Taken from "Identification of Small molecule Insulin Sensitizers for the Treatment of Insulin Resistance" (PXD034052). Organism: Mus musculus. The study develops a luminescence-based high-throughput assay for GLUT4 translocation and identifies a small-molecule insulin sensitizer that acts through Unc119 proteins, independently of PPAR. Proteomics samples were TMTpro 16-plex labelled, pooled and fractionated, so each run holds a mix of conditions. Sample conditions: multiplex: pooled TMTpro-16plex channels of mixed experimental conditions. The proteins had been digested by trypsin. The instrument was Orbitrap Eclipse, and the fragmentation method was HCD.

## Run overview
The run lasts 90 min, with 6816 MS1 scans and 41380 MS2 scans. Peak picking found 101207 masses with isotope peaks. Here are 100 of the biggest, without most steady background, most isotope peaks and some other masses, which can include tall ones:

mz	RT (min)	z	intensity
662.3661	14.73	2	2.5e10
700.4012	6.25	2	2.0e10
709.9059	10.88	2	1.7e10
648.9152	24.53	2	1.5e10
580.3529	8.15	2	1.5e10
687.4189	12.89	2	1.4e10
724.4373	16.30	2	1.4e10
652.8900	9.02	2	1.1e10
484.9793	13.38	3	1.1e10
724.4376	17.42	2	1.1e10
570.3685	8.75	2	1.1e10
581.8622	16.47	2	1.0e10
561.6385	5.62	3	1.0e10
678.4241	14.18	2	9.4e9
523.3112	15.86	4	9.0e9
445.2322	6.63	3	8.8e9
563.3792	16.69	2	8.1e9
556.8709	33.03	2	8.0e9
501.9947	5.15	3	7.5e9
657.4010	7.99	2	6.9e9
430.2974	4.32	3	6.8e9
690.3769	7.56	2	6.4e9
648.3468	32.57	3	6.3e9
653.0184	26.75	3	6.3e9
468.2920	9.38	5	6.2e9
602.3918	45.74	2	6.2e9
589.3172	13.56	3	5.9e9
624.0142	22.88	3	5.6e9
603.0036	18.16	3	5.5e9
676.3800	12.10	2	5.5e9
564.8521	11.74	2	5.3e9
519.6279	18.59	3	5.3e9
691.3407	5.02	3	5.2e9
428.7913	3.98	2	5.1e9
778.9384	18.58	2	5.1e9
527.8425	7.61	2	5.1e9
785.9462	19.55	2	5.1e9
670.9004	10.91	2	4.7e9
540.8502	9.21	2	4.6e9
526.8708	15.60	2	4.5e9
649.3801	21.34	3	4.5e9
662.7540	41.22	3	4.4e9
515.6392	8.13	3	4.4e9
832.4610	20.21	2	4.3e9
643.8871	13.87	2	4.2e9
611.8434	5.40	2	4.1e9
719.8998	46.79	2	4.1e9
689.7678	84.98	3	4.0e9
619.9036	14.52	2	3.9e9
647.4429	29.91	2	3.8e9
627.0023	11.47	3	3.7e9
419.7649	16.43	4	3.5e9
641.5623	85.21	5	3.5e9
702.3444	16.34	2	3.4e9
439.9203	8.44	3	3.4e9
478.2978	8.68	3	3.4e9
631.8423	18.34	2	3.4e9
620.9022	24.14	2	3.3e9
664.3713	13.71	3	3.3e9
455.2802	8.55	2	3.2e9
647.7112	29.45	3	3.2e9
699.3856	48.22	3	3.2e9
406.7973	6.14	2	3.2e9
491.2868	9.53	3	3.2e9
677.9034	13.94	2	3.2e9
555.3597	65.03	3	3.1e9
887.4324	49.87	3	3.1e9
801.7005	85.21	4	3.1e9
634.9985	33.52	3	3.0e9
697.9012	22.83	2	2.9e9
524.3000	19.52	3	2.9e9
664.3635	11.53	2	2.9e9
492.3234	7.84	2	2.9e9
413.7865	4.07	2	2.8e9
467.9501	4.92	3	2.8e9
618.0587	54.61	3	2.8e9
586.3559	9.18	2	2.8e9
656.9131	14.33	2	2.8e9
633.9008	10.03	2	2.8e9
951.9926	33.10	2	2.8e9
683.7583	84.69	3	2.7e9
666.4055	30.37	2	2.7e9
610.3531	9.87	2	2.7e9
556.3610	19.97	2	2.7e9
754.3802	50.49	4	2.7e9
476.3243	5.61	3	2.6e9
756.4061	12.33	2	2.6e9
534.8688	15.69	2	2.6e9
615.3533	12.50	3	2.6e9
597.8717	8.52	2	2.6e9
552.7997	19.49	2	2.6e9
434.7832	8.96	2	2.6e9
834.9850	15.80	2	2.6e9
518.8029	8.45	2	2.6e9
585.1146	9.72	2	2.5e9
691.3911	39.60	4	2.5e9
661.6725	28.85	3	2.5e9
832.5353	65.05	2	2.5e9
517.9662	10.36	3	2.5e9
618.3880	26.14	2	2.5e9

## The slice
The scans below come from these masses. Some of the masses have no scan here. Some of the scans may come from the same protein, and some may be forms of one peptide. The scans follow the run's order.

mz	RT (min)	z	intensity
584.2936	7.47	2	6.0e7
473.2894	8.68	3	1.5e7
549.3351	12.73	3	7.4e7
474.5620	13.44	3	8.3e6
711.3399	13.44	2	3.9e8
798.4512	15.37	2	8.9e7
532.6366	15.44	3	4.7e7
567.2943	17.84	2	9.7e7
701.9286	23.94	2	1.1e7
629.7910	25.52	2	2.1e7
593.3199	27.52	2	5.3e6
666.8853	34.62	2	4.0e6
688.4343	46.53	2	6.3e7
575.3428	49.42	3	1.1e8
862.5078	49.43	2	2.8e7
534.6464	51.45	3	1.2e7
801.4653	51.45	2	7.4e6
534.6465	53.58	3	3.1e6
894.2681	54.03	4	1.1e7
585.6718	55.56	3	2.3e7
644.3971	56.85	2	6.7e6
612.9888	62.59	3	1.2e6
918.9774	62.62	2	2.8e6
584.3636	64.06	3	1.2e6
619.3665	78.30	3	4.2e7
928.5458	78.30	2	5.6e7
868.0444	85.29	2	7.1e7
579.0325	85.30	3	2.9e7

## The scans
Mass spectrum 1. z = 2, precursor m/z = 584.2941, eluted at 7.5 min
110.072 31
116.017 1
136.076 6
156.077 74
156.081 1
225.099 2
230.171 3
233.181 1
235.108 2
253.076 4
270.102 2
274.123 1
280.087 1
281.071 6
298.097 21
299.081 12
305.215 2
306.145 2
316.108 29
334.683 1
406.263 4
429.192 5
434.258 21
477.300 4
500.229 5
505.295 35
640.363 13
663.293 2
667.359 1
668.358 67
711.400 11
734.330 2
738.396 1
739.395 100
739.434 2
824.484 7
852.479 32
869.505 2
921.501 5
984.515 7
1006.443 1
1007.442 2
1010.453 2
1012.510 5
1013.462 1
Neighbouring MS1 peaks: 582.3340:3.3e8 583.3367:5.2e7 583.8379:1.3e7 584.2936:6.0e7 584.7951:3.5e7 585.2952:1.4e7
Rank 1: [+304.2071]-EAYALC[+57.0215]H
Certainty: 99%
Source protein: COP9 signalosome complex subunit 6 (Cops6, O88545)
Annotation: 739.395 = b4; 156.077 = y1; 668.358 = b3; 505.295 = b2; 852.479 = b5; 110.072 = immonium H; 316.108 = y2; 298.097 = y2-H2O; 434.258 = b1; 640.363 = a3; 711.400 = a4; 984.515 = a6; 824.484 = a5; 136.076 = immonium Y; 429.192 = y3; 500.229 = y4; 1012.510 = b6; 477.300 = a2; 406.263 = a1; 305.215 = tag ion; 306.145 = int AYA; 734.330 = y6; 663.293 = y5; 235.108 = int AY; 274.123 = int LC[+57.0215]

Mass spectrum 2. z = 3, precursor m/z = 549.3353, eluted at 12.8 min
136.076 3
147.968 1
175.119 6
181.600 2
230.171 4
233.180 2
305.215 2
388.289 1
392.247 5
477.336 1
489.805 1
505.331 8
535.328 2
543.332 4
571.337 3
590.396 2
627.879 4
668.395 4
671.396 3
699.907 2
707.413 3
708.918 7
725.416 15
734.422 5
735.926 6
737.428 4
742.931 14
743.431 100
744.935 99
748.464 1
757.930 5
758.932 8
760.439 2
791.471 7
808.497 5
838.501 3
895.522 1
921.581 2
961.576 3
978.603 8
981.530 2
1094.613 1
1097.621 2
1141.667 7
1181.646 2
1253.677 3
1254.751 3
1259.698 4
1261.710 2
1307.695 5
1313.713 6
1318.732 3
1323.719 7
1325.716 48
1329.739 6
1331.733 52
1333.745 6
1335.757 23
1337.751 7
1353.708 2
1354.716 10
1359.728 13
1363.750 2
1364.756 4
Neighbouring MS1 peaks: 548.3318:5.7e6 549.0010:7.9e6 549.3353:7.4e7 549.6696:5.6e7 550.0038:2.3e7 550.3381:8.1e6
Rank 1: [+304.2071]-SLYGLGGSK[+304.2071]R
Certainty: 99%
Source protein: Keratin, type II cytoskeletal 6A (KRT6A, P02538, Homo sapiens) (or a close relative), a common contaminant
Annotation: 725.416 = b4; 978.603 = y7; 505.331 = b2; 1141.667 = y8; 791.471 = y5-NH3; 175.119 = y1; 392.247 = b1; 808.497 = y5; 668.395 = b3; 627.879 = y9++; 543.332 = parent-H2O+++; 136.076 = immonium Y; 707.413 = b4-H2O; 571.337 = y8++; 838.501 = b5; 1254.751 = y9; 961.576 = y7-NH3; 305.215 = tag ion; 921.581 = y6; 590.396 = y2-NH3; 489.805 = y7++; 895.522 = b6; 477.336 = a2

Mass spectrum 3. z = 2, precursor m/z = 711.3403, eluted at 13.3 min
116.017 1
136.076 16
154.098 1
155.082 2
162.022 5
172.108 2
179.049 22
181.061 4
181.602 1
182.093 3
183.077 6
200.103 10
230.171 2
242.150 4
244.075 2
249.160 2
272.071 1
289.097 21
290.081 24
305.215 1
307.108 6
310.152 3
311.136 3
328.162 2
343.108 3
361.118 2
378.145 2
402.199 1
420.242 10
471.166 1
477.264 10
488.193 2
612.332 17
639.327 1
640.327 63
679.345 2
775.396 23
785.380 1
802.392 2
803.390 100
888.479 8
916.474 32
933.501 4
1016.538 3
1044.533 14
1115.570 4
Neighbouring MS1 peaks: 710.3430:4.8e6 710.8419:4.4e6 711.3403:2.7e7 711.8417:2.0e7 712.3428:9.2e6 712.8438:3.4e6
Rank 1: [+304.2071]-DGYYIQAQC[+57.0215]
Certainty: 99%
Source protein: GTP-binding nuclear protein Ran (Ran, P62827) (or a close relative)
Annotation: 803.390 = b4; 640.327 = b3; 916.474 = b5; 290.081 = y2-NH3; 775.396 = a4; 179.049 = y1; 289.097 = y2-H2O; 612.332 = a3; 136.076 = immonium Y; 1044.533 = b6; 477.264 = b2; 200.103 = int QA; 420.242 = b1; 888.479 = a5; 307.108 = y2; 242.150 = int IQ; 1115.570 = b7; 1016.538 = a6; 488.193 = y4-H2O; 361.118 = y3-NH3; 378.145 = y3; 328.162 = int QAQ; 172.108 = int QA-CO; 305.215 = tag ion; 785.380 = b4-H2O

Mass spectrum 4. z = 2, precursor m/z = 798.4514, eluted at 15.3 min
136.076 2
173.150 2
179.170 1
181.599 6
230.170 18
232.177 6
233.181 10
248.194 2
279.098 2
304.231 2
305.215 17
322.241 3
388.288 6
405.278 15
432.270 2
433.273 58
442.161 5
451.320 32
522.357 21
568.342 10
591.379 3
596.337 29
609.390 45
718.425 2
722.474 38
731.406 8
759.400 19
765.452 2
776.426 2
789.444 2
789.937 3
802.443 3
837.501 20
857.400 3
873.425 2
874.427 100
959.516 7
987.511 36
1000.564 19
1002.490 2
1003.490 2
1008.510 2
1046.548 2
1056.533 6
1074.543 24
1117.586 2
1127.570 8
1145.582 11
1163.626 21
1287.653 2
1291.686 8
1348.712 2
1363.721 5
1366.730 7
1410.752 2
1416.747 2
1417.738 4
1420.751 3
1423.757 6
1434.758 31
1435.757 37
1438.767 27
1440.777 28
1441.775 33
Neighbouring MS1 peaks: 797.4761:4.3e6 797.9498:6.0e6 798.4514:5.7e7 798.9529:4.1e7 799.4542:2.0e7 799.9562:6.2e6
Rank 1: [+304.2071]-QYYDISAK[+304.2071]
Certainty: 99%
Source protein: GTP-binding nuclear protein Ran (Ran, P62827)
Annotation: 874.427 = b4; 433.273 = b1; 609.390 = y3; 722.474 = y4; 987.511 = b5; 451.320 = y1; 596.337 = b2; 1074.543 = b6; 522.357 = y2; 1163.626 = y7; 837.501 = y5; 1000.564 = y6; 759.400 = b3; 305.215 = tag ion; 405.278 = a1; 1145.582 = b7; 568.342 = a2; 731.406 = a3; 1127.570 = b7-H2O; 959.516 = a5; 1056.533 = b6-H2O; 442.161 = int YYD; 789.937 = parent-NH3++; 591.379 = y3-H2O; 857.400 = b4-NH3; 136.076 = immonium Y; 789.444 = parent-H2O++; 1046.548 = a6; 1117.586 = a7; 279.098 = int YD

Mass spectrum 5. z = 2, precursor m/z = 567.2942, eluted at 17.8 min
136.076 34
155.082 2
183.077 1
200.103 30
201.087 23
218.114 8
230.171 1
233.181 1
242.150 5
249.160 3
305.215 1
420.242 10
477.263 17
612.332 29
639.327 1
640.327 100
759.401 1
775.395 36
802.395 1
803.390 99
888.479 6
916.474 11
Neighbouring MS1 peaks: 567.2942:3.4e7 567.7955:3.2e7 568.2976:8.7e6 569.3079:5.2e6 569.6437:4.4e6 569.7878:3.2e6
Compared with scan 3, the neutral mass is about 288.09 Da lighter. Recurring here: scan 3's b1, b2, b3, b4 and b5.
Rank 1: [+304.2071]-DGYYIQA
Certainty: 98%
Source protein: GTP-binding nuclear protein Ran (Ran, P62827) (or a close relative)
Annotation: 640.327 = b3; 803.390 = b4; 775.395 = a4; 136.076 = immonium Y; 200.103 = y2-H2O; 612.332 = a3; 201.087 = y2-NH3; 477.263 = b2; 916.474 = b5; 420.242 = b1; 218.114 = y2; 888.479 = a5; 242.150 = int IQ; 305.215 = tag ion

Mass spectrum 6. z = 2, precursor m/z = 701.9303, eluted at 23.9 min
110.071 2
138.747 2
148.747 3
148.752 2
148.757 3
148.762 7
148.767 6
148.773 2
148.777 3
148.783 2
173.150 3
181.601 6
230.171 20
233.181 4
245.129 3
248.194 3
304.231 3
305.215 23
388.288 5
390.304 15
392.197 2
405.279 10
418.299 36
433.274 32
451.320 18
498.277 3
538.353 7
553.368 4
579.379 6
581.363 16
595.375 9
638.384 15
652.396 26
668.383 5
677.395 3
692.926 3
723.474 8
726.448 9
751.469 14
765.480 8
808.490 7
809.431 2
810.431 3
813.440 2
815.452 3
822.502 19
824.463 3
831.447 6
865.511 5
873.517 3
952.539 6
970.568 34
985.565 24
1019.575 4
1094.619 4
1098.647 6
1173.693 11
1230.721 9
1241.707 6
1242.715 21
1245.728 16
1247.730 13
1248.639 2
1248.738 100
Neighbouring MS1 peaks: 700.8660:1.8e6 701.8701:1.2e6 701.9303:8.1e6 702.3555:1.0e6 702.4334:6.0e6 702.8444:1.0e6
Rank 1: [+304.2071]-LYGLGGSK[+304.2071]
Certainty: 99%
Source protein: Keratin, type II cytoskeletal 6A (KRT6A, P02538, Homo sapiens) (or a close relative), a common contaminant
Annotation: 418.299 = b1; 652.396 = y4; 985.565 = y7; 305.215 = tag ion; 822.502 = y6; 451.320 = y1; 581.363 = b2; 638.384 = b3; 390.304 = a1; 751.469 = b4; 595.375 = y3; 723.474 = a4; 765.480 = y5; 808.490 = b5; 538.353 = y2; 952.539 = b7; 865.511 = b6; 553.368 = a2; 692.926 = parent-H2O++

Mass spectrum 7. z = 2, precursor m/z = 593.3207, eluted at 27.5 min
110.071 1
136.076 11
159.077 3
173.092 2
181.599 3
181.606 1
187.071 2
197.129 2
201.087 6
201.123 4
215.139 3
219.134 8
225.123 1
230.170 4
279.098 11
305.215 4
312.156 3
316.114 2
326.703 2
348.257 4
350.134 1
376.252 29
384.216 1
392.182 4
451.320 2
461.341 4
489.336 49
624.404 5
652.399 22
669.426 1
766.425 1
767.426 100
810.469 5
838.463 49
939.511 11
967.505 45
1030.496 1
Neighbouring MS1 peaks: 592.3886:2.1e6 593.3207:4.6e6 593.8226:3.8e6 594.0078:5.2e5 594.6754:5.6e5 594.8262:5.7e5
Rank 1: [+304.2071]-ALYDAELS
Certainty: 99%
Source protein: Keratin, type II cytoskeletal 6A (KRT6A, P02538, Homo sapiens) (or a close relative), a common contaminant
Annotation: 767.426 = b4; 838.463 = b5; 489.336 = b2; 967.505 = b6; 376.252 = b1; 652.399 = b3; 939.511 = a6; 136.076 = immonium Y; 279.098 = int YD; 219.134 = y2; 201.087 = int AE; 810.469 = a5; 624.404 = a3; 305.215 = tag ion; 201.123 = y2-H2O; 461.341 = a2; 392.182 = int LYD; 348.257 = a1; 159.077 = int DA-CO; 187.071 = int DA; 316.114 = int DAE; 173.092 = int AE-CO; 350.134 = int YDA

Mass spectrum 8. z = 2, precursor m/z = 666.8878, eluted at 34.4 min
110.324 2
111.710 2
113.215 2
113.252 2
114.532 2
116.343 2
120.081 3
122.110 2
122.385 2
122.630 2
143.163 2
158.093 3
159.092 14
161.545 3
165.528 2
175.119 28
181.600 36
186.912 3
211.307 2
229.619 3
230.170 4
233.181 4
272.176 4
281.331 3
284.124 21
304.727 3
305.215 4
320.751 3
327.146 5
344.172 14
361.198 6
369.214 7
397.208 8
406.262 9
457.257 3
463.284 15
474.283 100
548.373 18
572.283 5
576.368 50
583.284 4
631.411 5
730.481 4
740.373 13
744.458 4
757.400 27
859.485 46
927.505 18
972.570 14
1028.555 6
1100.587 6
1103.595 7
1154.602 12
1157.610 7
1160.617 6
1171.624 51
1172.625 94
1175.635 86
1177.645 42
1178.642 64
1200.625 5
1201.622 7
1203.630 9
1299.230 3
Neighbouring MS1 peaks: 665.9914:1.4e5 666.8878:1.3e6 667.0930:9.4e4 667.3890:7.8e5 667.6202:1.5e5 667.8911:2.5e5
Rank 1: [+304.2071]-TGIPADIWR
Certainty: 99%
Source protein: Methionine--tRNA ligase, cytoplasmic (Mars1, Q68FL6)
Annotation: 474.283 = y3; 576.368 = b3; 859.485 = b6; 175.119 = y1; 757.400 = y6; 284.124 = int PAD; 927.505 = y8; 548.373 = a3; 463.284 = b2; 972.570 = b7; 344.172 = y2-NH3; 159.092 = immonium W; 740.373 = y6-NH3; 406.262 = b1; 397.208 = int IPAD; 361.198 = y2; 572.283 = y4-NH3; 305.215 = tag ion; 744.458 = b5; 583.284 = int PADIW; 158.093 = y1-NH3; 457.257 = y3-NH3

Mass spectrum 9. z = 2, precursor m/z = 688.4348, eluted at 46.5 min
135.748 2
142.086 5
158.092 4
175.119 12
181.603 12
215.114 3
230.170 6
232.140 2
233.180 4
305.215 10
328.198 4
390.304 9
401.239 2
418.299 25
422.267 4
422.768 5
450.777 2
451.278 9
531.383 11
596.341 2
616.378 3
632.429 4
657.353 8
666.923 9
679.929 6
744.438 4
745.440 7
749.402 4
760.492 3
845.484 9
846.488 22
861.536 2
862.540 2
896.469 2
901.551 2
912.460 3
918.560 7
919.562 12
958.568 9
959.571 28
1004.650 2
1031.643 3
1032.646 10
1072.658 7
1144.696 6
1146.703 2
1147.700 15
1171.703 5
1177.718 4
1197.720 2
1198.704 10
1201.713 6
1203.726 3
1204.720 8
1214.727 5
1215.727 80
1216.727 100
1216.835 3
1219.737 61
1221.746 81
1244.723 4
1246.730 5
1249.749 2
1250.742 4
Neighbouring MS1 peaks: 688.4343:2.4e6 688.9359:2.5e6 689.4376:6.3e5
Rank 1: [+304.2071]-LITGATGLLGR
Certainty: 99%
Source protein: Methionine adenosyltransferase 2 subunit beta (Mat2b, Q99LB6)
Annotation: 418.299 = b1; 175.119 = y1; 531.383 = b2; 305.215 = tag ion; 845.484 = y9; 958.568 = y10; 390.304 = a1; 918.560 = b7; 328.198 = y3-NH3; 744.438 = y8; 158.092 = y1-NH3; 632.429 = b3; 215.114 = y2-NH3; 760.492 = b5; 616.378 = y6; 1031.643 = b8; 861.536 = b6; 232.140 = y2

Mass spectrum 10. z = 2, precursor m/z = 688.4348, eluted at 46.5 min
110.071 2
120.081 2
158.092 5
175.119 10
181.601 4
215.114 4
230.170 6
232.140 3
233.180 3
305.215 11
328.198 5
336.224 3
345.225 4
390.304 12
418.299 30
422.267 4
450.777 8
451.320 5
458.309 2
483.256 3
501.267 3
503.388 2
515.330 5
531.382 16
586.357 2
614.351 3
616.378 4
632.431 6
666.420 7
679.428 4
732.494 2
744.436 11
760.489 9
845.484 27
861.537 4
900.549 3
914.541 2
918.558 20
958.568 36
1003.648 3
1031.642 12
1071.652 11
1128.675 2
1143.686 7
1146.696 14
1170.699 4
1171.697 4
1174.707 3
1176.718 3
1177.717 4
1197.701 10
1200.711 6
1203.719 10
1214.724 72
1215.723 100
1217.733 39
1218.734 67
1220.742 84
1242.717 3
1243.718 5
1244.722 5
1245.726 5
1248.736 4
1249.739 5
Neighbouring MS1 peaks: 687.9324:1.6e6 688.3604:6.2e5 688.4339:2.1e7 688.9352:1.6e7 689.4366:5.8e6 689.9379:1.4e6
The same precursor as scan 9 and at about the same time. Shared peaks include that scan's b7, b8, y1, y2, y6, y8, y9 and y10.
Rank 1: [+304.2071]-LITGATGLLGR
Certainty: 99%
Source protein: Methionine adenosyltransferase 2 subunit beta (Mat2b, Q99LB6)
Annotation: 958.568 = y10; 418.299 = b1; 845.484 = y9; 918.558 = b7; 531.382 = b2; 390.304 = a1; 1031.642 = b8; 744.436 = y8; 305.215 = tag ion; 175.119 = y1; 760.489 = b5; 632.431 = b3; 515.330 = y5; 328.198 = y3-NH3; 158.092 = y1-NH3; 679.428 = parent-H2O++; 861.537 = b6; 215.114 = y2-NH3; 616.378 = y6; 345.225 = y3; 900.549 = b7-H2O; 232.140 = y2; 1003.648 = a8; 503.388 = a2; 458.309 = y4; 732.494 = a5

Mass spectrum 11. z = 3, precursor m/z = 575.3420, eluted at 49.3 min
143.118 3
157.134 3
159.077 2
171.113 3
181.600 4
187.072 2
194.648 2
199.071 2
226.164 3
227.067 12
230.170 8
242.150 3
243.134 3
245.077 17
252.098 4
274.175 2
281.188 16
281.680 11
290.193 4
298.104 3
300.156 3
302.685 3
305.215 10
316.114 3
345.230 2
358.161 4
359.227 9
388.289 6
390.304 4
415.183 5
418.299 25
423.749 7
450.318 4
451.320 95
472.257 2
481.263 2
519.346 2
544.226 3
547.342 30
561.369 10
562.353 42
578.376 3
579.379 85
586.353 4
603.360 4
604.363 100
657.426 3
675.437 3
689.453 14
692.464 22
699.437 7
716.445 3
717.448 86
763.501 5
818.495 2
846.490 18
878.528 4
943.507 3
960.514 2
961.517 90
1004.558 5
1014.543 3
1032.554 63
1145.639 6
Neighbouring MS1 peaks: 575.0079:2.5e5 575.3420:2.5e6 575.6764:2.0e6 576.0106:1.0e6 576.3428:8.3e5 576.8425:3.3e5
Rank 1: [+304.2071]-LEGLEDALQK[+304.2071]
Certainty: 99%
Source protein: Keratin, type II cytoskeletal 6A (KRT6A, P02538, Homo sapiens) (or a close relative), a common contaminant
Annotation: 604.363 = b3; 451.320 = y1; 961.517 = b6; 717.448 = b4; 579.379 = y2; 1032.554 = b7; 562.353 = y2-NH3; 547.342 = b2; 418.299 = b1; 692.464 = y3; 846.490 = b5; 245.077 = int ED; 689.453 = a4; 227.067 = int ED-H2O; 281.680 = y2-NH3++; 561.369 = y2-H2O; 305.215 = tag ion; 699.437 = b4-H2O; 1145.639 = b8; 415.183 = int GLED; 1004.558 = a7; 763.501 = y4; 586.353 = b3-H2O; 290.193 = y2++; 878.528 = y5; 390.304 = a1; 358.161 = int LED; 226.164 = y1++; 242.150 = int LQ; 300.156 = int EGL; 171.113 = int GL; 943.507 = b6-H2O; 1014.543 = b7-H2O; 316.114 = int EDA; 298.104 = int EDA-H2O; 143.118 = int GL-CO; 243.134 = int LE; 675.437 = y3-NH3; 818.495 = a5; 159.077 = int EG-CO; 519.346 = a2; 187.072 = int EG

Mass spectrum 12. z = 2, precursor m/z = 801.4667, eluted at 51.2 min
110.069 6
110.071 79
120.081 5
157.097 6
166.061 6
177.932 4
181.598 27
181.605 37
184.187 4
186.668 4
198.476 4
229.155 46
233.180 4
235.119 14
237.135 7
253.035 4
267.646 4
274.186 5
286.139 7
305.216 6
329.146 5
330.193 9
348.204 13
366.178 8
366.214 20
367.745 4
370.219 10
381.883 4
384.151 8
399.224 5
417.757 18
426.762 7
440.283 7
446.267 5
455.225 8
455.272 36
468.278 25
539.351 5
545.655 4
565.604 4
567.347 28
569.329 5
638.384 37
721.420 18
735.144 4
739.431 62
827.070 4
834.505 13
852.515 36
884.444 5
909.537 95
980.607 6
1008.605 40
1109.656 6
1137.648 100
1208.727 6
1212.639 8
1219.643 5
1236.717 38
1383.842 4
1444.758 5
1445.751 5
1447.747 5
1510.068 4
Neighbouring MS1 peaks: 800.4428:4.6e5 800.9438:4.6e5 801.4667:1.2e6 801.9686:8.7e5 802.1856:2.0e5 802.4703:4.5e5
Rank 1: [+304.2071]-YVATLGVEVHPL
Certainty: 99%
Source protein: GTP-binding nuclear protein Ran (Ran, P62827)
Annotation: 1137.648 = b8; 909.537 = b6; 110.071 = immonium H; 739.431 = b4; 229.155 = y2; 1008.605 = b7; 1236.717 = b9; 638.384 = b3; 852.515 = b5; 567.347 = b2; 468.278 = b1; 366.214 = y3; 721.420 = b4-H2O; 235.119 = int HP; 348.204 = y3-H2O; 834.505 = b5-H2O; 366.178 = int EVH; 237.135 = int VH; 440.283 = a1; 286.139 = int GVE; 1208.727 = a9; 157.097 = int GV; 1109.656 = a8; 980.607 = a7; 305.216 = tag ion; 539.351 = a2; 399.224 = int LGVE

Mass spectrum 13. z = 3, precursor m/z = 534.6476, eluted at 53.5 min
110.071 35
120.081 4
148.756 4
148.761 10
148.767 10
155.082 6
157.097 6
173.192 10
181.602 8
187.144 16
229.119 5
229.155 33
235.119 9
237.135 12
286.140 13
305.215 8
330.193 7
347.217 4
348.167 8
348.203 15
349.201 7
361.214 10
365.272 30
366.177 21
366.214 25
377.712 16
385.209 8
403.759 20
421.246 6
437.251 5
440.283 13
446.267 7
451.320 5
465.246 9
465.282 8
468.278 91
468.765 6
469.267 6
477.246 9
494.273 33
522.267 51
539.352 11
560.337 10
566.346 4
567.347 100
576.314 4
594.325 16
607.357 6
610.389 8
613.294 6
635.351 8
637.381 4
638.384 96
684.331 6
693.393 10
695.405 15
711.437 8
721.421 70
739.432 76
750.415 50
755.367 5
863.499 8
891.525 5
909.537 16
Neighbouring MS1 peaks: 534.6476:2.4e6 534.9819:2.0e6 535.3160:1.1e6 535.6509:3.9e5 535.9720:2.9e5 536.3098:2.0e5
Same neutral mass as scan 12, at another charge, but 2 min later. The peaks in common include that scan's b1, b2, b3, b4, b6, y2 and y3.
Rank 1: [+304.2071]-YVATLGVEVHPL
Certainty: 99%
Source protein: GTP-binding nuclear protein Ran (Ran, P62827)
Annotation: 567.347 = b2; 638.384 = b3; 468.278 = b1; 739.432 = b4; 721.421 = b4-H2O; 750.415 = y7; 110.071 = immonium H; 229.155 = y2; 366.214 = y3; 366.177 = int EVH; 594.325 = y5; 909.537 = b6; 348.203 = y3-H2O; 440.283 = a1; 286.140 = int GVE; 237.135 = int VH; 539.352 = a2; 693.393 = y6; 235.119 = int HP; 465.246 = int VEVH; 305.215 = tag ion; 711.437 = a4; 348.167 = int EVH-H2O; 465.282 = y4; 863.499 = y8; 385.209 = int GVEV; 610.389 = a3; 157.097 = int GV; 229.119 = int VE; 891.525 = b6-H2O; 576.314 = y5-H2O

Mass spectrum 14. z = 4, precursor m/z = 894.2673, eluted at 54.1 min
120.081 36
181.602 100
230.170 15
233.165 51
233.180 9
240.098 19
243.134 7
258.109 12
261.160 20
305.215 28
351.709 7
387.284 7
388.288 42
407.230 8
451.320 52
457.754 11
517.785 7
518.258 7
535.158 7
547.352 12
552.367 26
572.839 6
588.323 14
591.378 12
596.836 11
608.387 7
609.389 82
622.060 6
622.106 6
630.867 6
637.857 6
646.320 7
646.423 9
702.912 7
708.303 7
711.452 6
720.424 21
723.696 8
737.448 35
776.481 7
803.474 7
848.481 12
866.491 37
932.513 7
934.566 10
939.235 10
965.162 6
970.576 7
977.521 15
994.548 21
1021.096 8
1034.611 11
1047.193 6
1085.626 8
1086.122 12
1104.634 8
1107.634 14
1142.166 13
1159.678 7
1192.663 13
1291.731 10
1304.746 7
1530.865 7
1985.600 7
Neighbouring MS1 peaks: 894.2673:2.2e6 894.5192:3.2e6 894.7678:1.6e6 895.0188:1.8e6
Rank 1: FLEQQNK[+304.2071]VLETK[+304.2071]WTLLQEQGTK[+304.2071]
Certainty: 99%
Source protein: Keratin, type II cytoskeletal 6A (KRT6A, P02538, Homo sapiens) (or a close relative), a common contaminant
Annotation: 609.389 = y3; 451.320 = y1; 233.165 = a2; 866.491 = y5; 120.081 = immonium F; 737.448 = y4; 305.215 = tag ion; 552.367 = y2; 994.548 = y6; 720.424 = y4-NH3; 261.160 = b2; 240.098 = int EQ-H2O; 977.521 = y6-NH3; 1107.634 = y7; 588.323 = b7-NH3++; 1142.166 = y14++; 1192.663 = b7; 848.481 = y5-H2O; 591.378 = y3-H2O; 547.352 = int NK[+304.2071]; 1086.122 = y13++ isotope; 258.109 = int EQ; 596.836 = b7++; 1291.731 = b8; 646.423 = int NK[+304.2071]V; 1021.096 = y12++; 1085.626 = y13++; 1304.746 = y9-NH3; 243.134 = int LE; 970.576 = y11++; 518.258 = b4; 702.912 = b9++; 803.474 = int QQNK[+304.2071]; 776.481 = int LETK[+304.2071]; 646.320 = b5; 637.857 = b8-NH3++

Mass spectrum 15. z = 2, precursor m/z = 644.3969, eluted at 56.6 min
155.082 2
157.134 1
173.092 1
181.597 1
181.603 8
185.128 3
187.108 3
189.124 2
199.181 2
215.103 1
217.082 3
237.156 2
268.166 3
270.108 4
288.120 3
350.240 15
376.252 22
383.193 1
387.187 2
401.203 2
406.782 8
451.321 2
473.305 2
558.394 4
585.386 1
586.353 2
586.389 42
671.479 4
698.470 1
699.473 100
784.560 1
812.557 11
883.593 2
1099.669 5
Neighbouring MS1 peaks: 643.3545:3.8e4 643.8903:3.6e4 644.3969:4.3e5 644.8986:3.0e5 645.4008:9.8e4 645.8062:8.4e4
Rank 1: [+304.2071]-APILIATDVA
Certainty: 99%
Source protein: Probable ATP-dependent RNA helicase DDX5 (Ddx5, Q61656) (or a close relative)
Annotation: 699.473 = b4; 586.389 = b3; 376.252 = b1; 812.557 = b5; 1099.669 = b8; 270.108 = int ATD-H2O; 671.479 = a4; 558.394 = a3; 217.082 = int TD; 185.128 = int IA; 288.120 = int ATD; 187.108 = int DV-CO; 883.593 = b6; 387.187 = y4-H2O; 189.124 = y2; 401.203 = int IATD; 155.082 = int AT-H2O; 473.305 = b2; 784.560 = a5; 173.092 = int AT; 157.134 = int IA-CO; 215.103 = int DV

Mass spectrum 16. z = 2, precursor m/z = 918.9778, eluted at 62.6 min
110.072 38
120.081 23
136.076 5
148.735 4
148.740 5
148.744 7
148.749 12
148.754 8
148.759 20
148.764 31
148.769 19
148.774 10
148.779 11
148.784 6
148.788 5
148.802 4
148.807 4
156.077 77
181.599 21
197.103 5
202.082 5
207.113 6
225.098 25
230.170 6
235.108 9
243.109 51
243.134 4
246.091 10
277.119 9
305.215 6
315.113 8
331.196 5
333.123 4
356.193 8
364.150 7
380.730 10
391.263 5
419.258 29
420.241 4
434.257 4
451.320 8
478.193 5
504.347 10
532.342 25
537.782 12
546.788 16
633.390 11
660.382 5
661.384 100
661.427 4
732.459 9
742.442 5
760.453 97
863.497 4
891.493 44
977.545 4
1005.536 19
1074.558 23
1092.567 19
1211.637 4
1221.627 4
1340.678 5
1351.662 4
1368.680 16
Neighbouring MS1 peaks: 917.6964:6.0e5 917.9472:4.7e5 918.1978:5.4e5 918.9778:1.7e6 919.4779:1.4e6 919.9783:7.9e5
Rank 1: [+304.2071]-NIEVMNSFELLSH
Certainty: 99%
Source protein: COP9 signalosome complex subunit 6 (Cops6, O88545)
Annotation: 661.384 = b3; 760.453 = b4; 156.077 = y1; 243.109 = y2; 891.493 = b5; 110.072 = immonium H; 419.258 = b1; 532.342 = b2; 225.098 = y2-H2O; 120.081 = immonium F; 1074.558 = b7-H2O; 1005.536 = b6; 1092.567 = b7; 1368.680 = b9; 633.390 = a3; 504.347 = a2; 246.091 = int MN; 732.459 = a4; 235.108 = int SF; 277.119 = int FE; 315.113 = int MNS-H2O; 356.193 = y3; 364.150 = int SFE; 305.215 = tag ion; 207.113 = int SF-CO; 478.193 = int NSFE; 202.082 = int NS; 391.263 = a1; 1340.678 = a9; 742.442 = b4-H2O; 977.545 = a6; 863.497 = a5; 1351.662 = b9-NH3; 333.123 = int MNS; 1221.627 = b8-H2O; 243.134 = int IE

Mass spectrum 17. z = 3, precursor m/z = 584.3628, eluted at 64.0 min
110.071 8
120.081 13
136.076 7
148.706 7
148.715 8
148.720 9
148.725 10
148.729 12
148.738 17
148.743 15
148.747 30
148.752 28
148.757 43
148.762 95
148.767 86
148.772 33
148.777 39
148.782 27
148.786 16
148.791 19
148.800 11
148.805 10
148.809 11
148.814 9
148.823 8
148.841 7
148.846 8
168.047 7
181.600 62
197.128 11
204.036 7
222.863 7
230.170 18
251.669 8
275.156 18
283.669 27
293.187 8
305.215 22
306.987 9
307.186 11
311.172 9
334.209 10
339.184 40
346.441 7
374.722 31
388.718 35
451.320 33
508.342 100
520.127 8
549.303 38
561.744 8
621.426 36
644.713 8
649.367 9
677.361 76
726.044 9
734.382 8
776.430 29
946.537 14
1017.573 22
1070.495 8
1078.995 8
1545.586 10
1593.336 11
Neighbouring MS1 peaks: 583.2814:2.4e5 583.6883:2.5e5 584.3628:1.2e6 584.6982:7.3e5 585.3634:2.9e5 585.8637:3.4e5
Rank 1: [+304.2071]-PM[+15.9949]QVIGALIGK[+304.2071]
Certainty: 95%
Next best: [+304.2071]-P[+15.9949]MQVIGALIGK[+304.2071], 5%
These differ only in where the modification sits.
Source protein: COP9 signalosome complex subunit 6 (Cops6, O88545)
Annotation for the leading candidate: 508.342 = y2; 677.361 = b3; 549.303 = b2; 621.426 = y3; 451.320 = y1; 776.430 = b4; 1017.573 = b7; 305.215 = tag ion; 946.537 = b6; 649.367 = a3

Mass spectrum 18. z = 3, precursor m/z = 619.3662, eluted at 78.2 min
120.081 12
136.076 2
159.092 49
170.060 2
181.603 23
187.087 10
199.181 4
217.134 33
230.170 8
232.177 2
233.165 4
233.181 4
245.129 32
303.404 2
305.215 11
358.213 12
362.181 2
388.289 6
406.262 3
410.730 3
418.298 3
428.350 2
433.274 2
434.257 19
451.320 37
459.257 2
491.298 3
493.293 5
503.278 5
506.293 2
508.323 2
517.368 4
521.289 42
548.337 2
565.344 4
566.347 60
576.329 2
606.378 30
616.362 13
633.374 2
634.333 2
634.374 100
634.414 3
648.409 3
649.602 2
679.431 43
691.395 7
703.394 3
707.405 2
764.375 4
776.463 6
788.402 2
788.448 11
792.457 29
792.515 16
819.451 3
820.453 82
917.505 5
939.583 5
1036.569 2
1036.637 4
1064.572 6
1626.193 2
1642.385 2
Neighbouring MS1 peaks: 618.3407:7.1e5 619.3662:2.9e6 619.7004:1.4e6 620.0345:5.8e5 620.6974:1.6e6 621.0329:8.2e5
Rank 1: [+304.2071]-ESLWPFLIDK[+304.2071]
Certainty: 99%
Source protein: Methionine adenosyltransferase 2 subunit beta (Mat2b, Q99LB6)
Annotation: 634.374 = b3; 820.453 = b4; 566.347 = y2; 159.092 = immonium W; 679.431 = y3; 521.289 = b2; 451.320 = y1; 217.134 = int PF-CO; 245.129 = int PF; 606.378 = a3; 792.457 = a4; 434.257 = b1; 792.515 = y4; 616.362 = b3-H2O; 120.081 = immonium F; 358.213 = int PFL; 305.215 = tag ion; 1064.572 = b6; 503.278 = b2-H2O; 939.583 = y5; 917.505 = b5; 493.293 = a2; 1036.637 = y6; 406.262 = a1; 548.337 = y2-H2O

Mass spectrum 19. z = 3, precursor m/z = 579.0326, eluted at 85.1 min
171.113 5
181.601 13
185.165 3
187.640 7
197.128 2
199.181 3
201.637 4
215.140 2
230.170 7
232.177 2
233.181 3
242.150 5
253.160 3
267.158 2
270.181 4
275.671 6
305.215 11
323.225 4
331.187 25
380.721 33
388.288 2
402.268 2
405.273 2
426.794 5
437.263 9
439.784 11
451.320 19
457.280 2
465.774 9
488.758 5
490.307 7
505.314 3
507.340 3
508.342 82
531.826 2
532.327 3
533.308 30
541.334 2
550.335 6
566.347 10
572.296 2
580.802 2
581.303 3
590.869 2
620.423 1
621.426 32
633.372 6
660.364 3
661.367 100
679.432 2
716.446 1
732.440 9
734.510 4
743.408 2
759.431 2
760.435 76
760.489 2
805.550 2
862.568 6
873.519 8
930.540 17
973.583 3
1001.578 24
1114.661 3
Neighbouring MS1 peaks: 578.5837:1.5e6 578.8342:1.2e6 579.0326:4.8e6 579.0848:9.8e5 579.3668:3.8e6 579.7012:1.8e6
Relative to scan 17, this peptide measures about 15.99 Da lighter. Shared peaks include that scan's y1, y2 and y3. Moved by the same mass: that scan's b2 to 533.308, b3 to 661.367, b4 to 760.435, b6 to 930.540, b7 to 1001.578.
Rank 1: [+304.2071]-PMQVIGALIGK[+304.2071]
Certainty: 99%
Source protein: COP9 signalosome complex subunit 6 (Cops6, O88545)
Annotation: 661.367 = b3; 508.342 = y2; 760.435 = b4; 621.426 = y3; 533.308 = b2; 1001.578 = b7; 451.320 = y1; 930.540 = b6; 305.215 = tag ion; 732.440 = a4; 873.519 = b5; 633.372 = a3; 862.568 = y6; 242.150 = int IGA; 171.113 = int IG; 270.181 = int VIG; 734.510 = y4; 973.583 = a7; 505.314 = a2; 1114.661 = b8; 805.550 = y5; 402.268 = b1; 743.408 = b4-NH3

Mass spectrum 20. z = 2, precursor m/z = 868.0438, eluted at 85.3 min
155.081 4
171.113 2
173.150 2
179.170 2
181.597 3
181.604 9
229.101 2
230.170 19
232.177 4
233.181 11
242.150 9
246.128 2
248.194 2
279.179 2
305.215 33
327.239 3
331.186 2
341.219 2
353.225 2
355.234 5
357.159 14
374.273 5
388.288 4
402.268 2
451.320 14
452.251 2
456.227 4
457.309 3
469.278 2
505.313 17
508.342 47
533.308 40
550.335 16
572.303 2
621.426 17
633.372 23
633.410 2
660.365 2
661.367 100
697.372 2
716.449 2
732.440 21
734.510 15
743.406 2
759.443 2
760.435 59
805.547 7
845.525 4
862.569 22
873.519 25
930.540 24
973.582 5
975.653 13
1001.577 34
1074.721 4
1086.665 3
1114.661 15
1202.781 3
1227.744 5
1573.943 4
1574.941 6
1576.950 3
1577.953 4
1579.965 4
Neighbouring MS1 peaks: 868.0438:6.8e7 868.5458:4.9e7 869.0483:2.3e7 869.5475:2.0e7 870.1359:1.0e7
Same neutral mass as scan 19, in a different charge state and at about the same time. The peaks in common include scan 19's b7, b8, y1, y2, y3, y4, y5 and y6.
Rank 1: [+304.2071]-PMQVIGALIGK[+304.2071]
Certainty: 99%
Source protein: COP9 signalosome complex subunit 6 (Cops6, O88545)
Annotation: 661.367 = b3; 760.435 = b4; 508.342 = y2; 533.308 = b2; 1001.577 = b7; 305.215 = tag ion; 873.519 = b5; 930.540 = b6; 633.372 = a3; 862.569 = y6; 732.440 = a4; 621.426 = y3; 505.313 = a2; 734.510 = y4; 1114.661 = b8; 451.320 = y1; 975.653 = y7; 242.150 = int IGA; 805.547 = y5; 374.273 = a1; 1227.744 = b9; 973.582 = a7; 355.234 = int IGAL; 1074.721 = y8; 845.525 = a5; 1086.665 = a8; 1202.781 = y9; 402.268 = b1; 341.219 = int QVI; 171.113 = int IG; 743.406 = b4-NH3

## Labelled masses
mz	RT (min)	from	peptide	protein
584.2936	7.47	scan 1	[+304.2071]-EAYALC[+57.0215]H	Cops6
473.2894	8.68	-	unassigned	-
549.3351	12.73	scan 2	[+304.2071]-SLYGLGGSK[+304.2071]R	KRT6A of Homo sapiens (or a close relative), a contaminant
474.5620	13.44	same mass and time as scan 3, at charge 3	[+304.2071]-DGYYIQAQC[+57.0215]	Ran (or a close relative)
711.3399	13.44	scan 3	[+304.2071]-DGYYIQAQC[+57.0215]	Ran (or a close relative)
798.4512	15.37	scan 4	[+304.2071]-QYYDISAK[+304.2071]	Ran
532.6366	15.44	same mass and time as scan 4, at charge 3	[+304.2071]-QYYDISAK[+304.2071]	Ran
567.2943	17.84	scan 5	[+304.2071]-DGYYIQA	Ran (or a close relative)
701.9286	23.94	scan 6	[+304.2071]-LYGLGGSK[+304.2071]	KRT6A of Homo sapiens (or a close relative), a contaminant
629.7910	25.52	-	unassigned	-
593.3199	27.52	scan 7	[+304.2071]-ALYDAELS	KRT6A of Homo sapiens (or a close relative), a contaminant
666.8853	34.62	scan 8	[+304.2071]-TGIPADIWR	Mars1
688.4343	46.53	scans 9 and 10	[+304.2071]-LITGATGLLGR	Mat2b
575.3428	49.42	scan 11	[+304.2071]-LEGLEDALQK[+304.2071]	KRT6A of Homo sapiens (or a close relative), a contaminant
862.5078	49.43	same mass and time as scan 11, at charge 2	[+304.2071]-LEGLEDALQK[+304.2071]	KRT6A of Homo sapiens (or a close relative), a contaminant
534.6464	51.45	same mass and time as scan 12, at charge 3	[+304.2071]-YVATLGVEVHPL	Ran
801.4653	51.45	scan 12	[+304.2071]-YVATLGVEVHPL	Ran
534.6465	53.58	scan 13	[+304.2071]-YVATLGVEVHPL	Ran
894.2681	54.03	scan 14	FLEQQNK[+304.2071]VLETK[+304.2071]WTLLQEQGTK[+304.2071]	KRT6A of Homo sapiens (or a close relative), a contaminant
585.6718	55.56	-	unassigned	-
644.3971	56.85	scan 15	[+304.2071]-APILIATDVA	Ddx5 (or a close relative)
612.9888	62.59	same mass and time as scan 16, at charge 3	[+304.2071]-NIEVMNSFELLSH	Cops6
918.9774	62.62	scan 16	[+304.2071]-NIEVMNSFELLSH	Cops6
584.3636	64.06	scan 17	[+304.2071]-PM[+15.9949]QVIGALIGK[+304.2071] (site uncertain)	Cops6
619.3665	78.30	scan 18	[+304.2071]-ESLWPFLIDK[+304.2071]	Mat2b
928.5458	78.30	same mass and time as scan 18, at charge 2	[+304.2071]-ESLWPFLIDK[+304.2071]	Mat2b
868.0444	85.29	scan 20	[+304.2071]-PMQVIGALIGK[+304.2071]	Cops6
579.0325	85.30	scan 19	[+304.2071]-PMQVIGALIGK[+304.2071]	Cops6

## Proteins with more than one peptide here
- Scans 1, 16, 17, 19 and 20: 3 peptides of COP9 signalosome complex subunit 6 (Cops6, O88545). These scans cover residues 62-72, 77-89 and 256-262 of its 324 residues.
- Scans 2, 6, 7, 11 and 14: 5 peptides of Keratin, type II cytoskeletal 6A (KRT6A, P02538, Homo sapiens), a common contaminant. These scans cover residues 60-69, 183-204, 300-307 and 427-436 of its 564 residues. 1 of the peptides could also come from a close relative.
- Scans 3, 4, 5, 12 and 13: 4 peptides of GTP-binding nuclear protein Ran (Ran, P62827). These scans cover residues 39-50, 77-85 and 145-152 of its 216 residues. 2 of the peptides could also come from a close relative.
- Scans 9, 10 and 18: 2 peptides of Methionine adenosyltransferase 2 subunit beta (Mat2b, Q99LB6). These scans cover residues 32-42 and 317-326 of its 334 residues.